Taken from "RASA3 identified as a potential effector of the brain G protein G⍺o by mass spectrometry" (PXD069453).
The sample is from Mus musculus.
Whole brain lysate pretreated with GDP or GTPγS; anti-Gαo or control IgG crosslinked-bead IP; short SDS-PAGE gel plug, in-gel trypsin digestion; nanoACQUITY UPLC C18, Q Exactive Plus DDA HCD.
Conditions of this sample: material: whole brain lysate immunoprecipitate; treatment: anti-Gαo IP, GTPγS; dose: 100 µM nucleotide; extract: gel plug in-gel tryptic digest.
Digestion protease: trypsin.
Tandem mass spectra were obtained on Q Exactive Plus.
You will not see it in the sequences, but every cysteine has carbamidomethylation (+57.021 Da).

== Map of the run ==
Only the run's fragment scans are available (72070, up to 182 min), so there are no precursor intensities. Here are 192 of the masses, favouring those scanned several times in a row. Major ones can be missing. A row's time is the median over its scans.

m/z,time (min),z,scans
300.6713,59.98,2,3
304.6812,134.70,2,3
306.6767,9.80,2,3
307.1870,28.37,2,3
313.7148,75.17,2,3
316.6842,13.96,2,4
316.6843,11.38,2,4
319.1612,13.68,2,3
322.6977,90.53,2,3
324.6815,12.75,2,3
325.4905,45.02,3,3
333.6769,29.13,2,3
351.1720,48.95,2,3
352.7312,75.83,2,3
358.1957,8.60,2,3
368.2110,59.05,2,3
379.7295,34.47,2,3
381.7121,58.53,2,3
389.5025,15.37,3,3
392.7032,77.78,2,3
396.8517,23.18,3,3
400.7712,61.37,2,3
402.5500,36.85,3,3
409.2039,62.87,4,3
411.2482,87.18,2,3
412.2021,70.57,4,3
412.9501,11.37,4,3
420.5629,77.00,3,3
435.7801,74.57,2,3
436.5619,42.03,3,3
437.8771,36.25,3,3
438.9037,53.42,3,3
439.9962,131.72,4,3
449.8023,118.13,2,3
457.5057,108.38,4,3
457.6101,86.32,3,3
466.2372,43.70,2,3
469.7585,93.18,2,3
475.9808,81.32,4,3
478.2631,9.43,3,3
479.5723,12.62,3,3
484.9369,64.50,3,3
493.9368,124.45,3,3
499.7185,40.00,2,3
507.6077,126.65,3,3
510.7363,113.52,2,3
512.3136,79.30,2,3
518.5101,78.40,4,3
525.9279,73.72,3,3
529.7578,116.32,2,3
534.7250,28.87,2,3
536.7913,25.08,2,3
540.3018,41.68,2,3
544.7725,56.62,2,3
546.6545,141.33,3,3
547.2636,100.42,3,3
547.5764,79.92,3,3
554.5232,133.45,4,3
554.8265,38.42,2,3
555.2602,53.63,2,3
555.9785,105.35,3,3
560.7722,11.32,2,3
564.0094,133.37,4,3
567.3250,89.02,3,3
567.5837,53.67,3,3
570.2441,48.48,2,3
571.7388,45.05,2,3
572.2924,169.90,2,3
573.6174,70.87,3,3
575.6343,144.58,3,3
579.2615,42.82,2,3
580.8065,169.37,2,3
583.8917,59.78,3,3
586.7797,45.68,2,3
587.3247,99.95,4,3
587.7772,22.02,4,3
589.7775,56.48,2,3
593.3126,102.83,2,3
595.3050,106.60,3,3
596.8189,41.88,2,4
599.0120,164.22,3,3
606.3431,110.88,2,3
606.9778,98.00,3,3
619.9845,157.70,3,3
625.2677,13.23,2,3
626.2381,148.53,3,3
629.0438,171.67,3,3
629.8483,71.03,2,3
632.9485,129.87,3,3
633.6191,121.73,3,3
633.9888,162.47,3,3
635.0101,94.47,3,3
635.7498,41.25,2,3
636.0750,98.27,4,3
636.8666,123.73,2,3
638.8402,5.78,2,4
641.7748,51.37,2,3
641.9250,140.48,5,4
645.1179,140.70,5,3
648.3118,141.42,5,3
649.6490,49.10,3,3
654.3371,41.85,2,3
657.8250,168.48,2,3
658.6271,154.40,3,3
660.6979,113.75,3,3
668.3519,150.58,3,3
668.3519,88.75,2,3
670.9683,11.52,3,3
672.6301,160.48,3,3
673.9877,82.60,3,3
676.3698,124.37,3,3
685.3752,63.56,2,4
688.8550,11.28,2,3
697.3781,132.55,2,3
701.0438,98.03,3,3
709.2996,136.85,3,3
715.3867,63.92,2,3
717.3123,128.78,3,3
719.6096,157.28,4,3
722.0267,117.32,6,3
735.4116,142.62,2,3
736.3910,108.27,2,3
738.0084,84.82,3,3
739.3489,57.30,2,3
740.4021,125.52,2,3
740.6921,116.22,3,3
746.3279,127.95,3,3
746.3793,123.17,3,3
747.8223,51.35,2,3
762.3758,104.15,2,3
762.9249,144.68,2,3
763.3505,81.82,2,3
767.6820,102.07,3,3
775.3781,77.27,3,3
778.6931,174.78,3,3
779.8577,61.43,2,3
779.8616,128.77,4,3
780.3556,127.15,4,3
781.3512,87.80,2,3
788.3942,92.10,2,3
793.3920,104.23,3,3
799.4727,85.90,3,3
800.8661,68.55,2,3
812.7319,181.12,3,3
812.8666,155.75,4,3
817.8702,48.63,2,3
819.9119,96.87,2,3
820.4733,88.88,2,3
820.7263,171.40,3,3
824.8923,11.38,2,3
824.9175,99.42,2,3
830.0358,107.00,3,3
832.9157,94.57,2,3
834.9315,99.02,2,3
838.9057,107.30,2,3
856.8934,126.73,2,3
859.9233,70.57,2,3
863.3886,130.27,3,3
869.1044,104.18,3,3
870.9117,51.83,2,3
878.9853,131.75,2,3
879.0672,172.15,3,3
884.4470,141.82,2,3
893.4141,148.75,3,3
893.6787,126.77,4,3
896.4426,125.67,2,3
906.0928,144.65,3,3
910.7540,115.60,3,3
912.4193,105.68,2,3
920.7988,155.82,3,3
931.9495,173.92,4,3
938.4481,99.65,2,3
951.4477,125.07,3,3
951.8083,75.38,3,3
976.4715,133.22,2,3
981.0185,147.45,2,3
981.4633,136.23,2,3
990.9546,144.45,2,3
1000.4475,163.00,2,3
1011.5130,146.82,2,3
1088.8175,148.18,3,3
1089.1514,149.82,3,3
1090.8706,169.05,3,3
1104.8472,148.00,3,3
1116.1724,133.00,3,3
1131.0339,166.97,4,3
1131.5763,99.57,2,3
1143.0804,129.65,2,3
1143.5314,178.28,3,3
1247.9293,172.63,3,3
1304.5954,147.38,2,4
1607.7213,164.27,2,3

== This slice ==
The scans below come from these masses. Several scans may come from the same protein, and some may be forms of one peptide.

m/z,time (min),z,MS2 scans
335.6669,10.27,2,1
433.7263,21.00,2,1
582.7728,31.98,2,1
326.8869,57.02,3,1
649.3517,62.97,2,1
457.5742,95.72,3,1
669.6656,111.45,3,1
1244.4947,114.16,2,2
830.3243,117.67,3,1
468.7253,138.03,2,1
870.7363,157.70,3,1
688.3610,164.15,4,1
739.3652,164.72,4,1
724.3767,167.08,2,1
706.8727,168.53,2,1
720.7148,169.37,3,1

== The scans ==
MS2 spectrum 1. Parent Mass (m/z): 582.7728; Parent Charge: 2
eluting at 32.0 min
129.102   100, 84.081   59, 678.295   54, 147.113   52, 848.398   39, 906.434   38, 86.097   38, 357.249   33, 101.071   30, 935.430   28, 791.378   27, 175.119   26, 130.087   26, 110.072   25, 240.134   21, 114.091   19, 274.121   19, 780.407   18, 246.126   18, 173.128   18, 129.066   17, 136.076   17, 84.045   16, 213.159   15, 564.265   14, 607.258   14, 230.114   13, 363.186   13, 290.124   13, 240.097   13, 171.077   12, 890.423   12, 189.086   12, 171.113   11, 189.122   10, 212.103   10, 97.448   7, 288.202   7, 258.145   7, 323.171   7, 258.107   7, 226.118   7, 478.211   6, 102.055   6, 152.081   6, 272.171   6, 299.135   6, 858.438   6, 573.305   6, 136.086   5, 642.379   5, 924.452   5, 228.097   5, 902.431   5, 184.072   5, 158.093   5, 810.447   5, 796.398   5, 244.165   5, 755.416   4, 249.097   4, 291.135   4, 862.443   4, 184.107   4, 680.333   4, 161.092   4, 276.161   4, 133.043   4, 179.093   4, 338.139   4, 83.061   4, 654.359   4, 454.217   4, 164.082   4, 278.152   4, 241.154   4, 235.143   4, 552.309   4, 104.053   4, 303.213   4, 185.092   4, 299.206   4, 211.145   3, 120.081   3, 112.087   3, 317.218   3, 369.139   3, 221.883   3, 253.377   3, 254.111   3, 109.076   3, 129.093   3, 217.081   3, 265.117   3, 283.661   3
Assignment: GATSGLAEDSEK
P(correct): 0.99
Source protein: Neuron navigator 3 (Nav3, Q80TN7)
Fragment matches: 147.113 is y1, 363.186 is y3, 478.211 is y4, 607.258 is y5, 678.295 is y6, 791.378 is y7, 848.398 is y8, 935.430 is y9, 129.066 is b2, 230.114 is b3, 129.102 is y1-H2O, 130.087 is y1-NH3, 258.145 is y2-H2O, 212.103 is b3-H2O, 299.135 is b4-H2O, 101.071 is a2, 84.045 is immonium E-H2O, 84.081 is immonium K-NH3, 86.097 is immonium L/I, 102.055 is immonium E

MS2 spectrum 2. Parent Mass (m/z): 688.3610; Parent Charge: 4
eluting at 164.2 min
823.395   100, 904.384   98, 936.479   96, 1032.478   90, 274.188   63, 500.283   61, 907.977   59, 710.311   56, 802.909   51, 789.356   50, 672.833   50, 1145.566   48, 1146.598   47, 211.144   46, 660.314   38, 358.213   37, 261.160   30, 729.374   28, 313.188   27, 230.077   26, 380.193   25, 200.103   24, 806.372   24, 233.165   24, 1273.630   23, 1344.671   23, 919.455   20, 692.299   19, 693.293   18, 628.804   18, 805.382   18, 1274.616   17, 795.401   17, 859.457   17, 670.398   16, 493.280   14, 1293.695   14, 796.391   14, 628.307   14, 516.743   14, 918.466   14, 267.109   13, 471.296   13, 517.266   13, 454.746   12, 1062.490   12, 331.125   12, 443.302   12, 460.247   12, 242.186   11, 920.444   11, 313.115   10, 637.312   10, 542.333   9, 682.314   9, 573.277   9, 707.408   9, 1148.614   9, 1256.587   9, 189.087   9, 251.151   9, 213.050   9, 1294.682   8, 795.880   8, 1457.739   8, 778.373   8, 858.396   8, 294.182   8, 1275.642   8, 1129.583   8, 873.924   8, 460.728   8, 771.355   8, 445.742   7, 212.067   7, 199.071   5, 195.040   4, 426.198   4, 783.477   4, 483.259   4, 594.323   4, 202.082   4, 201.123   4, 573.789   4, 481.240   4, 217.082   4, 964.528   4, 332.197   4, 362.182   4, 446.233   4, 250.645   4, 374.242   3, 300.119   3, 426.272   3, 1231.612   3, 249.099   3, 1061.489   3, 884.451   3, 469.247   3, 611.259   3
Assignment: DNTIEHLLPLFLAQLKDECPEVR
P(correct): 0.99
Source protein: Serine/threonine-protein phosphatase 2A 65 kDa regulatory subunit A alpha isoform (Ppp2r1a, Q76MZ3)
Fragment matches: 274.188 is y2, 500.283 is y4, 250.645 is y4 2+, 660.314 is y5, 789.356 is y6, 904.384 is y7, 1032.478 is y8, 516.743 is y8 2+, 1145.566 is y9, 1273.630 is y10, 637.312 is y10 2+, 1344.671 is y11, 672.833 is y11 2+, 1457.739 is y12, 729.374 is y12 2+, 802.909 is y13 2+, 859.457 is y14 2+, 907.977 is y15 2+, 964.528 is y16 2+, 230.077 is b2, 331.125 is b3, 710.311 is b6, 823.395 is b7, 936.479 is b8, 517.266 is b9 2+, 1293.695 is b11, 483.259 is y4-NH3, 1256.587 is y10-NH3, 628.307 is y10-H2O 2+, 628.804 is y10-NH3 2+, 212.067 is b2-H2O, 213.050 is b2-NH3, 313.115 is b3-H2O, 426.198 is b4-H2O, 692.299 is b6-H2O, 805.382 is b7-H2O, 806.372 is b7-NH3, 918.466 is b8-H2O, 919.455 is b8-NH3, 1129.583 is b10-NH3, 202.082 is a2, 682.314 is a6, 795.401 is a7, 200.103 is internal AQ, 211.144 is internal LP, 233.165 is internal LF-CO, 242.186 is internal LK, 249.099 is internal EH-H2O, 251.151 is internal HL, 261.160 is internal LF, 267.109 is internal EH, 313.188 is internal LAQ, 332.197 is internal FLA, 358.213 is internal PLF, 362.182 is internal IEH-H2O, 374.242 is internal LFL, 380.193 is internal IEH, 426.272 is internal LAQL, 471.296 is internal LPLF, 481.240 is internal TIEH, 493.280 is internal IEHL, 542.333 is internal PLFLA

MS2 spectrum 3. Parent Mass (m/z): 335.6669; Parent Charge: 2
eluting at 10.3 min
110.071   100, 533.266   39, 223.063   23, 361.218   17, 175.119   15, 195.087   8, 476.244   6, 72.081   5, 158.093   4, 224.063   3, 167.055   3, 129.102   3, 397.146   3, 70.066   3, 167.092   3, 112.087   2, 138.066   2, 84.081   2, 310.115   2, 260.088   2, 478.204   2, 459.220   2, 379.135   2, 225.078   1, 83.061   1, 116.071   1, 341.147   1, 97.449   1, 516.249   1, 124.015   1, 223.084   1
Assignment: no confident match

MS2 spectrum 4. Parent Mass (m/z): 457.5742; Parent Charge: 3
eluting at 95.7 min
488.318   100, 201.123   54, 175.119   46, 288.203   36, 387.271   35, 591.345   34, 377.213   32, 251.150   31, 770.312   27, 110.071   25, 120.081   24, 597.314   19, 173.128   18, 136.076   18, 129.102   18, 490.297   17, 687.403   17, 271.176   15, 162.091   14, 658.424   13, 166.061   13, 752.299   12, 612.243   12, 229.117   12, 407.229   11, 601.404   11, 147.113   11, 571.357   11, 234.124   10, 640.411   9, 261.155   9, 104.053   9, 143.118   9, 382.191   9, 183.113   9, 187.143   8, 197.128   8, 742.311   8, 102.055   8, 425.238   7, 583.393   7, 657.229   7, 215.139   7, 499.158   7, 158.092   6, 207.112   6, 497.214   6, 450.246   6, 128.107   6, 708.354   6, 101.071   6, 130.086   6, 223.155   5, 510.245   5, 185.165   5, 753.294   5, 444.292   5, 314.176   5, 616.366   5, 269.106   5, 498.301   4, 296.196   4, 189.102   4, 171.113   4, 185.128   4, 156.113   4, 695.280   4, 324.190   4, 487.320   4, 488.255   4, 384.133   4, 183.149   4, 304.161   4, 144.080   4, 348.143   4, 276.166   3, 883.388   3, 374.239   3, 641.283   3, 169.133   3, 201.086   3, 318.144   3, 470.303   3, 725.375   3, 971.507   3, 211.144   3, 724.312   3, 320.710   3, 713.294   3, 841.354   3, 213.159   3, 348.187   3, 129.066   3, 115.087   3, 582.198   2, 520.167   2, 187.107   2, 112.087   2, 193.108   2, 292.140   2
Assignment: IHMDDTGLTVLR
P(correct): 0.99
Source protein: Protein unc-13 homolog A (Unc13a, Q4KUS2)
Fragment matches: 175.119 is y1, 288.203 is y2, 387.271 is y3, 488.318 is y4, 601.404 is y5, 658.424 is y6, 251.150 is b2, 382.191 is b3, 497.214 is b4, 612.243 is b5, 713.294 is b6, 770.312 is b7, 883.388 is b8, 158.092 is y1-NH3, 271.176 is y2-NH3, 470.303 is y4-H2O, 583.393 is y5-H2O, 640.411 is y6-H2O, 320.710 is y6-H2O 2+, 971.507 is y9-H2O, 695.280 is b6-H2O, 348.143 is b6-H2O 2+, 752.299 is b7-H2O, 223.155 is a2, 143.118 is internal GL-CO, 171.113 is internal GL, 173.128 is internal TV-CO, 183.113 is internal TV-H2O, 185.165 is internal VL-CO, 187.143 is internal LT-CO, 197.128 is internal LT-H2O, 201.123 is internal TV, 213.159 is internal VL, 215.139 is internal LT, 269.106 is internal HM, 384.133 is internal HMD, 499.158 is internal HMDD, 104.053 is immonium M, 110.071 is immonium H, 112.087 is immonium R-NH3

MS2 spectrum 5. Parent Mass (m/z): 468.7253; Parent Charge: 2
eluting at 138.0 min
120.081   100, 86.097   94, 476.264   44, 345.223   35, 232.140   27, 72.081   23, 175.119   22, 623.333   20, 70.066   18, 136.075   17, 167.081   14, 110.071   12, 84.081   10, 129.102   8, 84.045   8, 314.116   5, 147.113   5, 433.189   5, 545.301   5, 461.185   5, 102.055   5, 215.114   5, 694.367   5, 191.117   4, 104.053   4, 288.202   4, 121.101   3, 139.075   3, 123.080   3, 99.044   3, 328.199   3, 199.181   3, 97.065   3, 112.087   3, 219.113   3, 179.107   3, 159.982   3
Assignment: (pyro)-QMAFMLGR
P(correct): 0.99
Source protein: 26S proteasome non-ATPase regulatory subunit 2 (Psmd2, Q8VDM4)
Fragment matches: 175.119 is y1, 232.140 is y2, 345.223 is y3, 476.264 is y4, 623.333 is y5, 694.367 is y6, 314.116 is b3, 461.185 is b4, 215.114 is y2-NH3, 328.199 is y3-NH3, 84.045 is a1, 433.189 is a4, 191.117 is internal AF-CO, 219.113 is internal AF, 86.097 is immonium L/I, 104.053 is immonium M, 112.087 is immonium R-NH3, 120.081 is immonium F

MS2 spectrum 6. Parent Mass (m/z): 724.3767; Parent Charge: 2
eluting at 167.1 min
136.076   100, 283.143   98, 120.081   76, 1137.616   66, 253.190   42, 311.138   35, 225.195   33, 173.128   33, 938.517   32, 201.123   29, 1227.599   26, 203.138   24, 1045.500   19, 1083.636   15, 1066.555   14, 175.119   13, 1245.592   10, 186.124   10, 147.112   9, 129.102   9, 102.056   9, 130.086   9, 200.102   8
Assignment: YFAQEALTVLSLA + a sodium ion in place of a proton (+21.982 Da) (site open)
P(correct): 0.40
Next best: other (prob. 0.60)
Source protein: Serine/threonine-protein phosphatase 2A 65 kDa regulatory subunit A alpha isoform (Ppp2r1a, Q76MZ3), if the peptide is right
Fragment matches: 203.138 is y2, 938.517 is y9, 1066.555 is y10, 1137.616 is y11, 311.138 is b2, 1045.500 is b9, 1245.592 is b11, 1227.599 is b11-H2O, 283.143 is a2, 173.128 is internal TV-CO, 200.102 is internal AQ, 201.123 is internal TV, 120.081 is immonium F, 136.076 is immonium Y

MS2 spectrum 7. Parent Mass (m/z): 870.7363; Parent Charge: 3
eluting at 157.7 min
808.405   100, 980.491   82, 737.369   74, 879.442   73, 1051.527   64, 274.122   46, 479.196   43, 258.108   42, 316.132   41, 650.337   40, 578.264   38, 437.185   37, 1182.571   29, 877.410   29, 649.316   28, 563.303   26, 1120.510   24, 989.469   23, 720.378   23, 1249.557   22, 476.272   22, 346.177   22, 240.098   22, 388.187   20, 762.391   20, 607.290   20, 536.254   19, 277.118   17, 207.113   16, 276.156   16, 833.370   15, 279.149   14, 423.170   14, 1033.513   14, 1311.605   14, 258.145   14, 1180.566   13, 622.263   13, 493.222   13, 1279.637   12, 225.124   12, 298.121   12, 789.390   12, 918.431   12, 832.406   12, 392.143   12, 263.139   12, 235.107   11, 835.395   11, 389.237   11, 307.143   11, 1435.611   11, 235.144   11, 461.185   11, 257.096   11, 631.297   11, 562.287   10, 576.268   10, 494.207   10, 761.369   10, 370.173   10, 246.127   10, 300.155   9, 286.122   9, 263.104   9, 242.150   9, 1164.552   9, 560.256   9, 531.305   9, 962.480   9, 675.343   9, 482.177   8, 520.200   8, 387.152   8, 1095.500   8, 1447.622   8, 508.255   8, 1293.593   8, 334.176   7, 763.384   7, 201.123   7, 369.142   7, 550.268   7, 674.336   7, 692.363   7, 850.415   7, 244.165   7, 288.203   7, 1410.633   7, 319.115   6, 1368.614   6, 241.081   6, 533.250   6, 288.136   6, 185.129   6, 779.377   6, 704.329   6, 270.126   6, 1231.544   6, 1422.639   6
Assignment: M(ox)AENSLSDGGPADSVEAAKNASNTEK at M+1
P(correct): 0.20
Next best: HTDLECPSPVCEHSTISLRSER (prob. 0.15); MAENSLSDGGP(ox)ADSVEAAKNASNTEK at M+1 (prob. 0.05); other (prob. 0.60)
Source protein: Nucleosome assembly protein 1-like 4 (Nap1l4, Q78ZA7), if the peptide is right
Fragment matches, taking the likeliest candidate: 276.156 is y2, 246.127 is y4 2+, 649.316 is y6, 962.480 is y9, 1033.513 is y10, 1231.544 is y25 2+, 1447.622 is b15, 258.145 is y2-H2O, 631.297 is y6-H2O, 508.255 is y10-H2O 2+

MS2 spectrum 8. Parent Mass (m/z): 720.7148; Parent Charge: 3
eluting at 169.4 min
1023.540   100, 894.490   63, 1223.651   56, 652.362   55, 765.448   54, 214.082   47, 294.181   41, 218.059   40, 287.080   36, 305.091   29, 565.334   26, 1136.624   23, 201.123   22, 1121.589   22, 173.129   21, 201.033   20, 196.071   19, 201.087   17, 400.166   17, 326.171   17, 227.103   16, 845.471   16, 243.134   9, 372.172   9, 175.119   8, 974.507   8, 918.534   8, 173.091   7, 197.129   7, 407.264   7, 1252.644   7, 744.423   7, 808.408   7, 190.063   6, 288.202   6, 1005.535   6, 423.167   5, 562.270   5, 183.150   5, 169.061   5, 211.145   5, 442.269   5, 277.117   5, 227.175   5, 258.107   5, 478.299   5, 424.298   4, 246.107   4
Assignment: AELGVPEVLMFETEDLVLR
P(correct): 0.90
Source protein: GAS2-like protein 1 (Gas2l1, Q8JZP9)
Fragment matches: 175.119 is y1, 288.202 is y2, 744.423 is y6, 845.471 is y7, 974.507 is y8, 1121.589 is y9, 201.087 is b2, 173.091 is a2

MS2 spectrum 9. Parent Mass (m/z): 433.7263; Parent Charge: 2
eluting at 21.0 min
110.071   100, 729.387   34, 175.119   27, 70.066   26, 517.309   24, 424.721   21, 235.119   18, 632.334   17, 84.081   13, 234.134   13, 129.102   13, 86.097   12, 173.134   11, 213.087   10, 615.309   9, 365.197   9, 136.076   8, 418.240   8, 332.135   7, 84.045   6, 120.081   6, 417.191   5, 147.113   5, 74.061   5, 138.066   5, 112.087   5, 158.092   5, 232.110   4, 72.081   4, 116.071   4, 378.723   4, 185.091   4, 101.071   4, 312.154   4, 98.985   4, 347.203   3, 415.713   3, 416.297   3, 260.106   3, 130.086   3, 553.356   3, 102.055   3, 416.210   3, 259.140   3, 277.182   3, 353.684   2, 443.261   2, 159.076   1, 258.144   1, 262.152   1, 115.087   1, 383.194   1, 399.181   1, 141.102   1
Assignment: HPDVAATR
P(correct): 0.99
Source protein: Catenin alpha-2 (Ctnna2, Q61301)
Fragment matches: 175.119 is y1, 347.203 is y3, 418.240 is y4, 517.309 is y5, 632.334 is y6, 729.387 is y7, 365.197 is y7 2+, 235.119 is b2, 158.092 is y1-NH3, 259.140 is y2-NH3, 615.309 is y6-NH3, 332.135 is b3-H2O, 424.721 is parent-H2O 2+, 185.091 is internal PD-CO, 213.087 is internal PD, 312.154 is internal PDV, 383.194 is internal PDVA, 70.066 is immonium P, 72.081 is immonium V, 74.061 is immonium T, 110.071 is immonium H, 112.087 is immonium R-NH3

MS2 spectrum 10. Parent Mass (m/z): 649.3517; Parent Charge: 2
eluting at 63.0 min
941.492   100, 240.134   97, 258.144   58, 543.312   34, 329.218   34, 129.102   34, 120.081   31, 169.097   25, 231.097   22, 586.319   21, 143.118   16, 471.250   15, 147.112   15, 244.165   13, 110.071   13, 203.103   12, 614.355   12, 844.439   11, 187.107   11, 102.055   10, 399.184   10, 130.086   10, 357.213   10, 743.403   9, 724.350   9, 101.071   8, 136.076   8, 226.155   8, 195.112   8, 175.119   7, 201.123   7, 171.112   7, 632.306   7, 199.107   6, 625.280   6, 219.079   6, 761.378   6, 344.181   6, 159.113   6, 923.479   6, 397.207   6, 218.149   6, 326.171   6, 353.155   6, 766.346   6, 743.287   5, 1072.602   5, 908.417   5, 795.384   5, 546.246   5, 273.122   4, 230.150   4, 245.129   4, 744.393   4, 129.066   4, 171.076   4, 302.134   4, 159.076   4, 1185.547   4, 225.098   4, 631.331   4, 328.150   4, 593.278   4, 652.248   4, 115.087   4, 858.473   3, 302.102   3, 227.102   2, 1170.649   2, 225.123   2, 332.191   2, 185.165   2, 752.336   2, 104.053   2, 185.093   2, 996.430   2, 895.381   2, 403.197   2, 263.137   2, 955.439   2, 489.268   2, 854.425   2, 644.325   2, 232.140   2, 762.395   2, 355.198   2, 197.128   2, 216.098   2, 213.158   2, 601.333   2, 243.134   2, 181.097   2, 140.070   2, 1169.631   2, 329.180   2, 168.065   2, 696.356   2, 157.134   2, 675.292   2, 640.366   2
Assignment: VSAVPTEAPEVAK
P(correct): 0.99
Source protein: Protein unc-13 homolog A (Unc13a, Q4KUS2)
Fragment matches: 147.112 is y1, 218.149 is y2, 543.312 is y5, 614.355 is y6, 844.439 is y8, 941.492 is y9, 471.250 is y9 2+, 187.107 is b2, 258.144 is b3, 357.213 is b4, 129.102 is y1-H2O, 130.086 is y1-NH3, 201.123 is y2-NH3, 923.479 is y9-H2O, 169.097 is b2-H2O, 240.134 is b3-H2O, 159.113 is a2, 230.150 is a3, 329.218 is a4, 143.118 is internal AV-CO, 159.076 is internal SA, 171.112 is internal AV, 181.097 is internal PT-H2O, 197.128 is internal VP, 199.107 is internal PT, 203.103 is internal TE-CO, 227.102 is internal PE, 231.097 is internal TE, 302.134 is internal TEA, 326.171 is internal PEV, 328.150 is internal PTE, 355.198 is internal SAVP, 397.207 is internal APEV, 399.184 is internal PTEA, 625.280 is internal PTEAPE, 102.055 is immonium E

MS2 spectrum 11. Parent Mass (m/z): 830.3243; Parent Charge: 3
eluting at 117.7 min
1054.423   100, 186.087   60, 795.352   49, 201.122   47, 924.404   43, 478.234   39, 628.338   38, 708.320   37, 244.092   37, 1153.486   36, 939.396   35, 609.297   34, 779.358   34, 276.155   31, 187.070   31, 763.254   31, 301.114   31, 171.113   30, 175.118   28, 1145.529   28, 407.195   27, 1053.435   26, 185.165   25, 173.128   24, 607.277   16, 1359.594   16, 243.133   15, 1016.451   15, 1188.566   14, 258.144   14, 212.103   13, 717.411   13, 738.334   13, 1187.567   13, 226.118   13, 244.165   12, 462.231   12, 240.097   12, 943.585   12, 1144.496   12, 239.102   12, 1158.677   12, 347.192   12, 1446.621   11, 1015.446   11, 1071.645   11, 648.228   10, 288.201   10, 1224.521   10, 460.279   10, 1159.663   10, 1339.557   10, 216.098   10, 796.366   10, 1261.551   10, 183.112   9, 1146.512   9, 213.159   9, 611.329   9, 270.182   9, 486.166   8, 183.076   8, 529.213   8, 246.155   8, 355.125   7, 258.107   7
Assignment: NADMSEDMQQDAVDCATQ(deam)AMEK
P(correct): 0.99
Source protein: Dynein light chain 2, cytoplasmic (Dynll2, Q9D0M5)
Fragment matches: 276.155 is y2, 407.195 is y3, 478.234 is y4, 607.277 is y5, 708.320 is y6, 779.358 is y7, 939.396 is y8, 1054.423 is y9, 1153.486 is y10, 1224.521 is y11, 1339.557 is y12, 186.087 is b2, 301.114 is b3, 648.228 is b6, 763.254 is b7, 258.144 is y2-H2O

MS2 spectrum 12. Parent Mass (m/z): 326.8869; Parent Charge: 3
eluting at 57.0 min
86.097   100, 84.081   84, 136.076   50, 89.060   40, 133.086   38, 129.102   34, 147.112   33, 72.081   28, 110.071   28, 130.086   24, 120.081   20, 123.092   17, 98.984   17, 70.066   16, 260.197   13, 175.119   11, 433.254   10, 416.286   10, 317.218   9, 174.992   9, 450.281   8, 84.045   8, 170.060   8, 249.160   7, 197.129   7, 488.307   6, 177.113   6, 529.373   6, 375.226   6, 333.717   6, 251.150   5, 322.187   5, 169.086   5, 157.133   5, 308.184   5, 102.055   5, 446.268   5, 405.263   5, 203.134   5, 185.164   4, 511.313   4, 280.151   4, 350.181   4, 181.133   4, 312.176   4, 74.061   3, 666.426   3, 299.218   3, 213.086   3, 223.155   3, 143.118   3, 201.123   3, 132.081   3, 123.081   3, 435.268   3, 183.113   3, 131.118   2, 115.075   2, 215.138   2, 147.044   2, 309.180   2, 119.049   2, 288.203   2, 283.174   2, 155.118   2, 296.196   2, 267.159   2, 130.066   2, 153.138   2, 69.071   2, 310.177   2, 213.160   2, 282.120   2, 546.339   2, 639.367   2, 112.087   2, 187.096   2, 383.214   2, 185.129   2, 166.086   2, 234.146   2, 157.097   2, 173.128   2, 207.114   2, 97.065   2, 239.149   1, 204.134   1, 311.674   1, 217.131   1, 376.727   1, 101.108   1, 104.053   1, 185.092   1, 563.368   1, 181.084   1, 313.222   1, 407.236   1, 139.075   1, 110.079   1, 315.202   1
Assignment: KALHLVGLK
P(correct): 0.99
Source protein: Fatty acid synthase (Fasn, P19096)
Fragment matches: 147.112 is y1, 74.061 is y1 2+, 260.197 is y2, 317.218 is y3, 416.286 is y4, 529.373 is y5, 666.426 is y6, 333.717 is y6 2+, 313.222 is b3, 450.281 is b4, 563.368 is b5, 129.102 is y1-H2O, 130.086 is y1-NH3, 183.113 is b2-NH3, 296.196 is b3-NH3, 433.254 is b4-NH3, 217.131 is b4-NH3 2+, 546.339 is b5-NH3, 101.108 is a1, 322.187 is internal ALH, 407.236 is internal HLVG, 435.268 is internal ALHL, 72.081 is immonium V, 84.081 is immonium K-NH3, 86.097 is immonium L/I, 110.071 is immonium H

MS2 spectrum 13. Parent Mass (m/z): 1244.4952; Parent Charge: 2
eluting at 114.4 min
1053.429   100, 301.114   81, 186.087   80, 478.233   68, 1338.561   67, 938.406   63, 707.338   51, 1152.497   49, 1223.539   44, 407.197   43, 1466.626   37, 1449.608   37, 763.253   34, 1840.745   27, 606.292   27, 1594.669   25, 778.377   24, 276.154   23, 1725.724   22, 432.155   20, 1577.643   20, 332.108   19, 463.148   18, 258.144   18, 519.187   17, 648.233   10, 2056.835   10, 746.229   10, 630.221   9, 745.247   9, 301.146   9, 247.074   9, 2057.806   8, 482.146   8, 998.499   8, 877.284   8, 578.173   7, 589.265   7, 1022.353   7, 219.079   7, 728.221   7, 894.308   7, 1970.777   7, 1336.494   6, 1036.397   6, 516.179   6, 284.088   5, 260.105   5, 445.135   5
Relative to scan 11, the neutral mass is about 0.98 Da lighter. The peaks in common include scan 11's b2, b3, b6, b7, y2, y3 and y4. Shifted by that mass: that scan's y5 to 606.292, y6 to 707.338, y7 to 778.377, y8 to 938.406, y9 to 1053.429.
Assignment: NADMSEDMQQDAVDCATQAMEK
P(correct): 0.99
Source protein: Dynein light chain 2, cytoplasmic (Dynll2, Q9D0M5)
Fragment matches: 276.154 is y2, 407.197 is y3, 478.233 is y4, 606.292 is y5, 707.338 is y6, 778.377 is y7, 938.406 is y8, 1053.429 is y9, 1152.497 is y10, 1223.539 is y11, 1338.561 is y12, 1466.626 is y13, 1594.669 is y14, 1725.724 is y15, 1840.745 is y16, 2056.835 is y18, 186.087 is b2, 301.114 is b3, 432.155 is b4, 519.187 is b5, 648.233 is b6, 763.253 is b7, 894.308 is b8, 1022.353 is b9, 1336.494 is b12, 258.144 is y2-H2O, 589.265 is y5-NH3, 1036.397 is y9-NH3, 1449.608 is y13-NH3, 1577.643 is y14-NH3, 284.088 is b3-NH3, 630.221 is b6-H2O, 745.247 is b7-H2O, 746.229 is b7-NH3, 877.284 is b8-NH3, 219.079 is internal MS, 247.074 is internal DM, 260.105 is internal MQ, 332.108 is internal SED, 463.148 is internal DMSE

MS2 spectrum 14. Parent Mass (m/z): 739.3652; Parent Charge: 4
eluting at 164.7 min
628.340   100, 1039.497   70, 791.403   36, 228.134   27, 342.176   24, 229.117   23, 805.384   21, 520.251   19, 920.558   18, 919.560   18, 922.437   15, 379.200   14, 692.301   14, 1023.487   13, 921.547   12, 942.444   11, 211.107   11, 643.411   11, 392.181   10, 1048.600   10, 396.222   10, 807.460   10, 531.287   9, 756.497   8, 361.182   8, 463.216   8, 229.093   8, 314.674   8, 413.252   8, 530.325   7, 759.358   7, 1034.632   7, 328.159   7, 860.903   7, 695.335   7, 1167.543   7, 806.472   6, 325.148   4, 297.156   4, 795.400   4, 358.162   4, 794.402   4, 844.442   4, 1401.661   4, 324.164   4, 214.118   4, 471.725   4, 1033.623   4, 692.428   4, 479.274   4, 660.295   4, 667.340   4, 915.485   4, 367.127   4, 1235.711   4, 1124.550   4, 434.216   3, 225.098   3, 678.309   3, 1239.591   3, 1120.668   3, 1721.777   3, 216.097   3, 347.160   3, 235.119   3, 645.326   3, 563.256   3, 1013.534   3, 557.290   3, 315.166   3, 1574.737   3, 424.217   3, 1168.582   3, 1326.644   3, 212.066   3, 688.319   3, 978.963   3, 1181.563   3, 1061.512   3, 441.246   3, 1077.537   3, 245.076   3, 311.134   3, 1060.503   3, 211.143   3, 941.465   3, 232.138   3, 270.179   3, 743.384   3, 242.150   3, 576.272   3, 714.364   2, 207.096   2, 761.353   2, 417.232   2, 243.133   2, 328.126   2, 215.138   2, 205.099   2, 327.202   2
Assignment: LNNVLDELSHVFATSFQPHIEECVR
P(correct): 0.99
Source protein: Protein unc-13 homolog A (Unc13a, Q4KUS2)
Fragment matches: 434.216 is y3, 563.256 is y4, 692.301 is y5, 805.384 is y6, 942.444 is y7, 471.725 is y7 2+, 1039.497 is y8, 520.251 is y8 2+, 1167.543 is y9, 1401.661 is y11, 860.903 is y14 2+, 978.963 is y16 2+, 228.134 is b2, 342.176 is b3, 441.246 is b4, 463.216 is y7-NH3 2+, 211.107 is b2-NH3, 324.164 is b3-H2O, 325.148 is b3-NH3, 424.217 is b4-NH3, 413.252 is a4, 327.202 is internal NVL, 328.159 is internal NNV, 358.162 is internal LDE
Probable co-eluting peptide: DLYANTVLSGGTTMYPGIADR/3 at m/z 739.03, with 229.117 is b2, 361.182 is y3, 392.181 is b3, 531.287 is y5, 628.340 is y6, 678.309 is b6, 791.403 is y7, 922.437 is y8, 1023.487 is y9, 1181.563 is y11

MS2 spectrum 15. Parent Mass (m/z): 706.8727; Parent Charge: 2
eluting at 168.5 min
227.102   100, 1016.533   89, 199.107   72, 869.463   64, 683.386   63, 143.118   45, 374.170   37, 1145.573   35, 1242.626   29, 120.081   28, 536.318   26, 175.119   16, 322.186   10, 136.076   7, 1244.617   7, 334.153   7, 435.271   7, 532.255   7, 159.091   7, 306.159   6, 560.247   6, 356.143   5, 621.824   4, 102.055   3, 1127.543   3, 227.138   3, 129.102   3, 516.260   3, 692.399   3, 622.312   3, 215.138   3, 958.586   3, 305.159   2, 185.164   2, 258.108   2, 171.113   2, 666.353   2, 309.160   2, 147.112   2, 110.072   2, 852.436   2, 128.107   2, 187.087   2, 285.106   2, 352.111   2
Assignment: GIPEFWFTIFR
P(correct): 0.99
Source protein: Nucleosome assembly protein 1-like 4 (Nap1l4, Q78ZA7)
Fragment matches: 175.119 is y1, 322.186 is y2, 435.271 is y3, 536.318 is y4, 683.386 is y5, 869.463 is y6, 1016.533 is y7, 1145.573 is y8, 1242.626 is y9, 621.824 is y9 2+, 171.113 is b2, 305.159 is y2-NH3, 666.353 is y5-NH3, 852.436 is y6-NH3, 143.118 is a2, 199.107 is internal PE-CO, 215.138 is internal TI, 227.102 is internal PE, 306.159 is internal FW-CO, 334.153 is internal FW, 374.170 is internal PEF, 560.247 is internal PEFW, 102.055 is immonium E, 120.081 is immonium F, 159.091 is immonium W

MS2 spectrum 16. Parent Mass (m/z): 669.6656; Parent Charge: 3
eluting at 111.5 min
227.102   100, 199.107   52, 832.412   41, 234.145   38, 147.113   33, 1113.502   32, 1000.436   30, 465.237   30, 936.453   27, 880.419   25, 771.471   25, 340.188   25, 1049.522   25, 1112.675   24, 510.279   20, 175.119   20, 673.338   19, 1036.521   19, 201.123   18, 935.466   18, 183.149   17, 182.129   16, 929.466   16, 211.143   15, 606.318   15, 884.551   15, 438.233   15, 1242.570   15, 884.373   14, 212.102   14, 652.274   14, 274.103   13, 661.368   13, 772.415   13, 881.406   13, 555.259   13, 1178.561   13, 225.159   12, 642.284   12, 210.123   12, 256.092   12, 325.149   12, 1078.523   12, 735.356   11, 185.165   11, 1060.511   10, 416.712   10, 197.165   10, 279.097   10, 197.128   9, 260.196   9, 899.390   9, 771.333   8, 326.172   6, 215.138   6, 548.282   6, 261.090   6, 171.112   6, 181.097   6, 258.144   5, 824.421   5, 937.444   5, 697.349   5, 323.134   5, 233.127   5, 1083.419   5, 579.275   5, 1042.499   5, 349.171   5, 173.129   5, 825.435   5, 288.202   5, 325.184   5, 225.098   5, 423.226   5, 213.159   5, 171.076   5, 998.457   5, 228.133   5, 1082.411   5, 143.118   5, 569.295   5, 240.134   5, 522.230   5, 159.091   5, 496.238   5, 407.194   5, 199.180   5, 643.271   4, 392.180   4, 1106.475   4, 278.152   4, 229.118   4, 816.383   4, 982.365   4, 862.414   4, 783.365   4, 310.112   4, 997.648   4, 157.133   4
Assignment: (ac)-LFDHPEVPTPPESASVSR
P(correct): 0.30
Next best: other (prob. 0.70)
Source protein: Fatty acid synthase (Fasn, P19096), if the peptide is right
Fragment matches: 175.119 is y1, 606.318 is y6, 735.356 is y7, 832.412 is y8, 416.712 is y8 2+, 929.466 is y9, 465.237 is y9 2+, 555.259 is b4, 880.419 is b7, 1078.523 is b9, 862.414 is b7-H2O, 1060.511 is b9-H2O, 579.275 is b10-H2O 2+

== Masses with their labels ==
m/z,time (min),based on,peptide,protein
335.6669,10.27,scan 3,unlabelled,-
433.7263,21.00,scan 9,HPDVAATR,Ctnna2
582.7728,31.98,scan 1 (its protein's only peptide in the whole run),GATSGLAEDSEK,Nav3 (rests on one peptide)
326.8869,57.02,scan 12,KALHLVGLK,Fasn
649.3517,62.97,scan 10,VSAVPTEAPEVAK,Unc13a
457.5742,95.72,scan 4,IHMDDTGLTVLR,Unc13a
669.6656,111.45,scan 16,(ac)-LFDHPEVPTPPESASVSR (only a guess),"Fasn, if the peptide is right"
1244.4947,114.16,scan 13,NADMSEDMQQDAVDCATQAMEK,Dynll2
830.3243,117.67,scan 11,NADMSEDMQQDAVDCATQ(deam)AMEK,Dynll2
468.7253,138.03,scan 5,(pyro)-QMAFMLGR,Psmd2
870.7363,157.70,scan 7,M(ox)AENSLSDGGPADSVEAAKNASNTEK at M+1 (only a guess),"Nap1l4, if the peptide is right"
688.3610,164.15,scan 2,DNTIEHLLPLFLAQLKDECPEVR,Ppp2r1a
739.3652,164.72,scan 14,LNNVLDELSHVFATSFQPHIEECVR,Unc13a
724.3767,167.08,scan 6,YFAQEALTVLSLA with a sodium ion in place of a proton (+21.982 Da) (unlocalised) (only a guess),"Ppp2r1a, if the peptide is right"
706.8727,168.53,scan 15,GIPEFWFTIFR,Nap1l4
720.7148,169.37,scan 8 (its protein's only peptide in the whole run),AELGVPEVLMFETEDLVLR,Gas2l1 (rests on one peptide)

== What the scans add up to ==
- Scans 4, 10 and 14: 3 peptides of Protein unc-13 homolog A (Unc13a, Q4KUS2). These scans cover residues 397-409, 1302-1326 and 1668-1679 of its 1712 residues.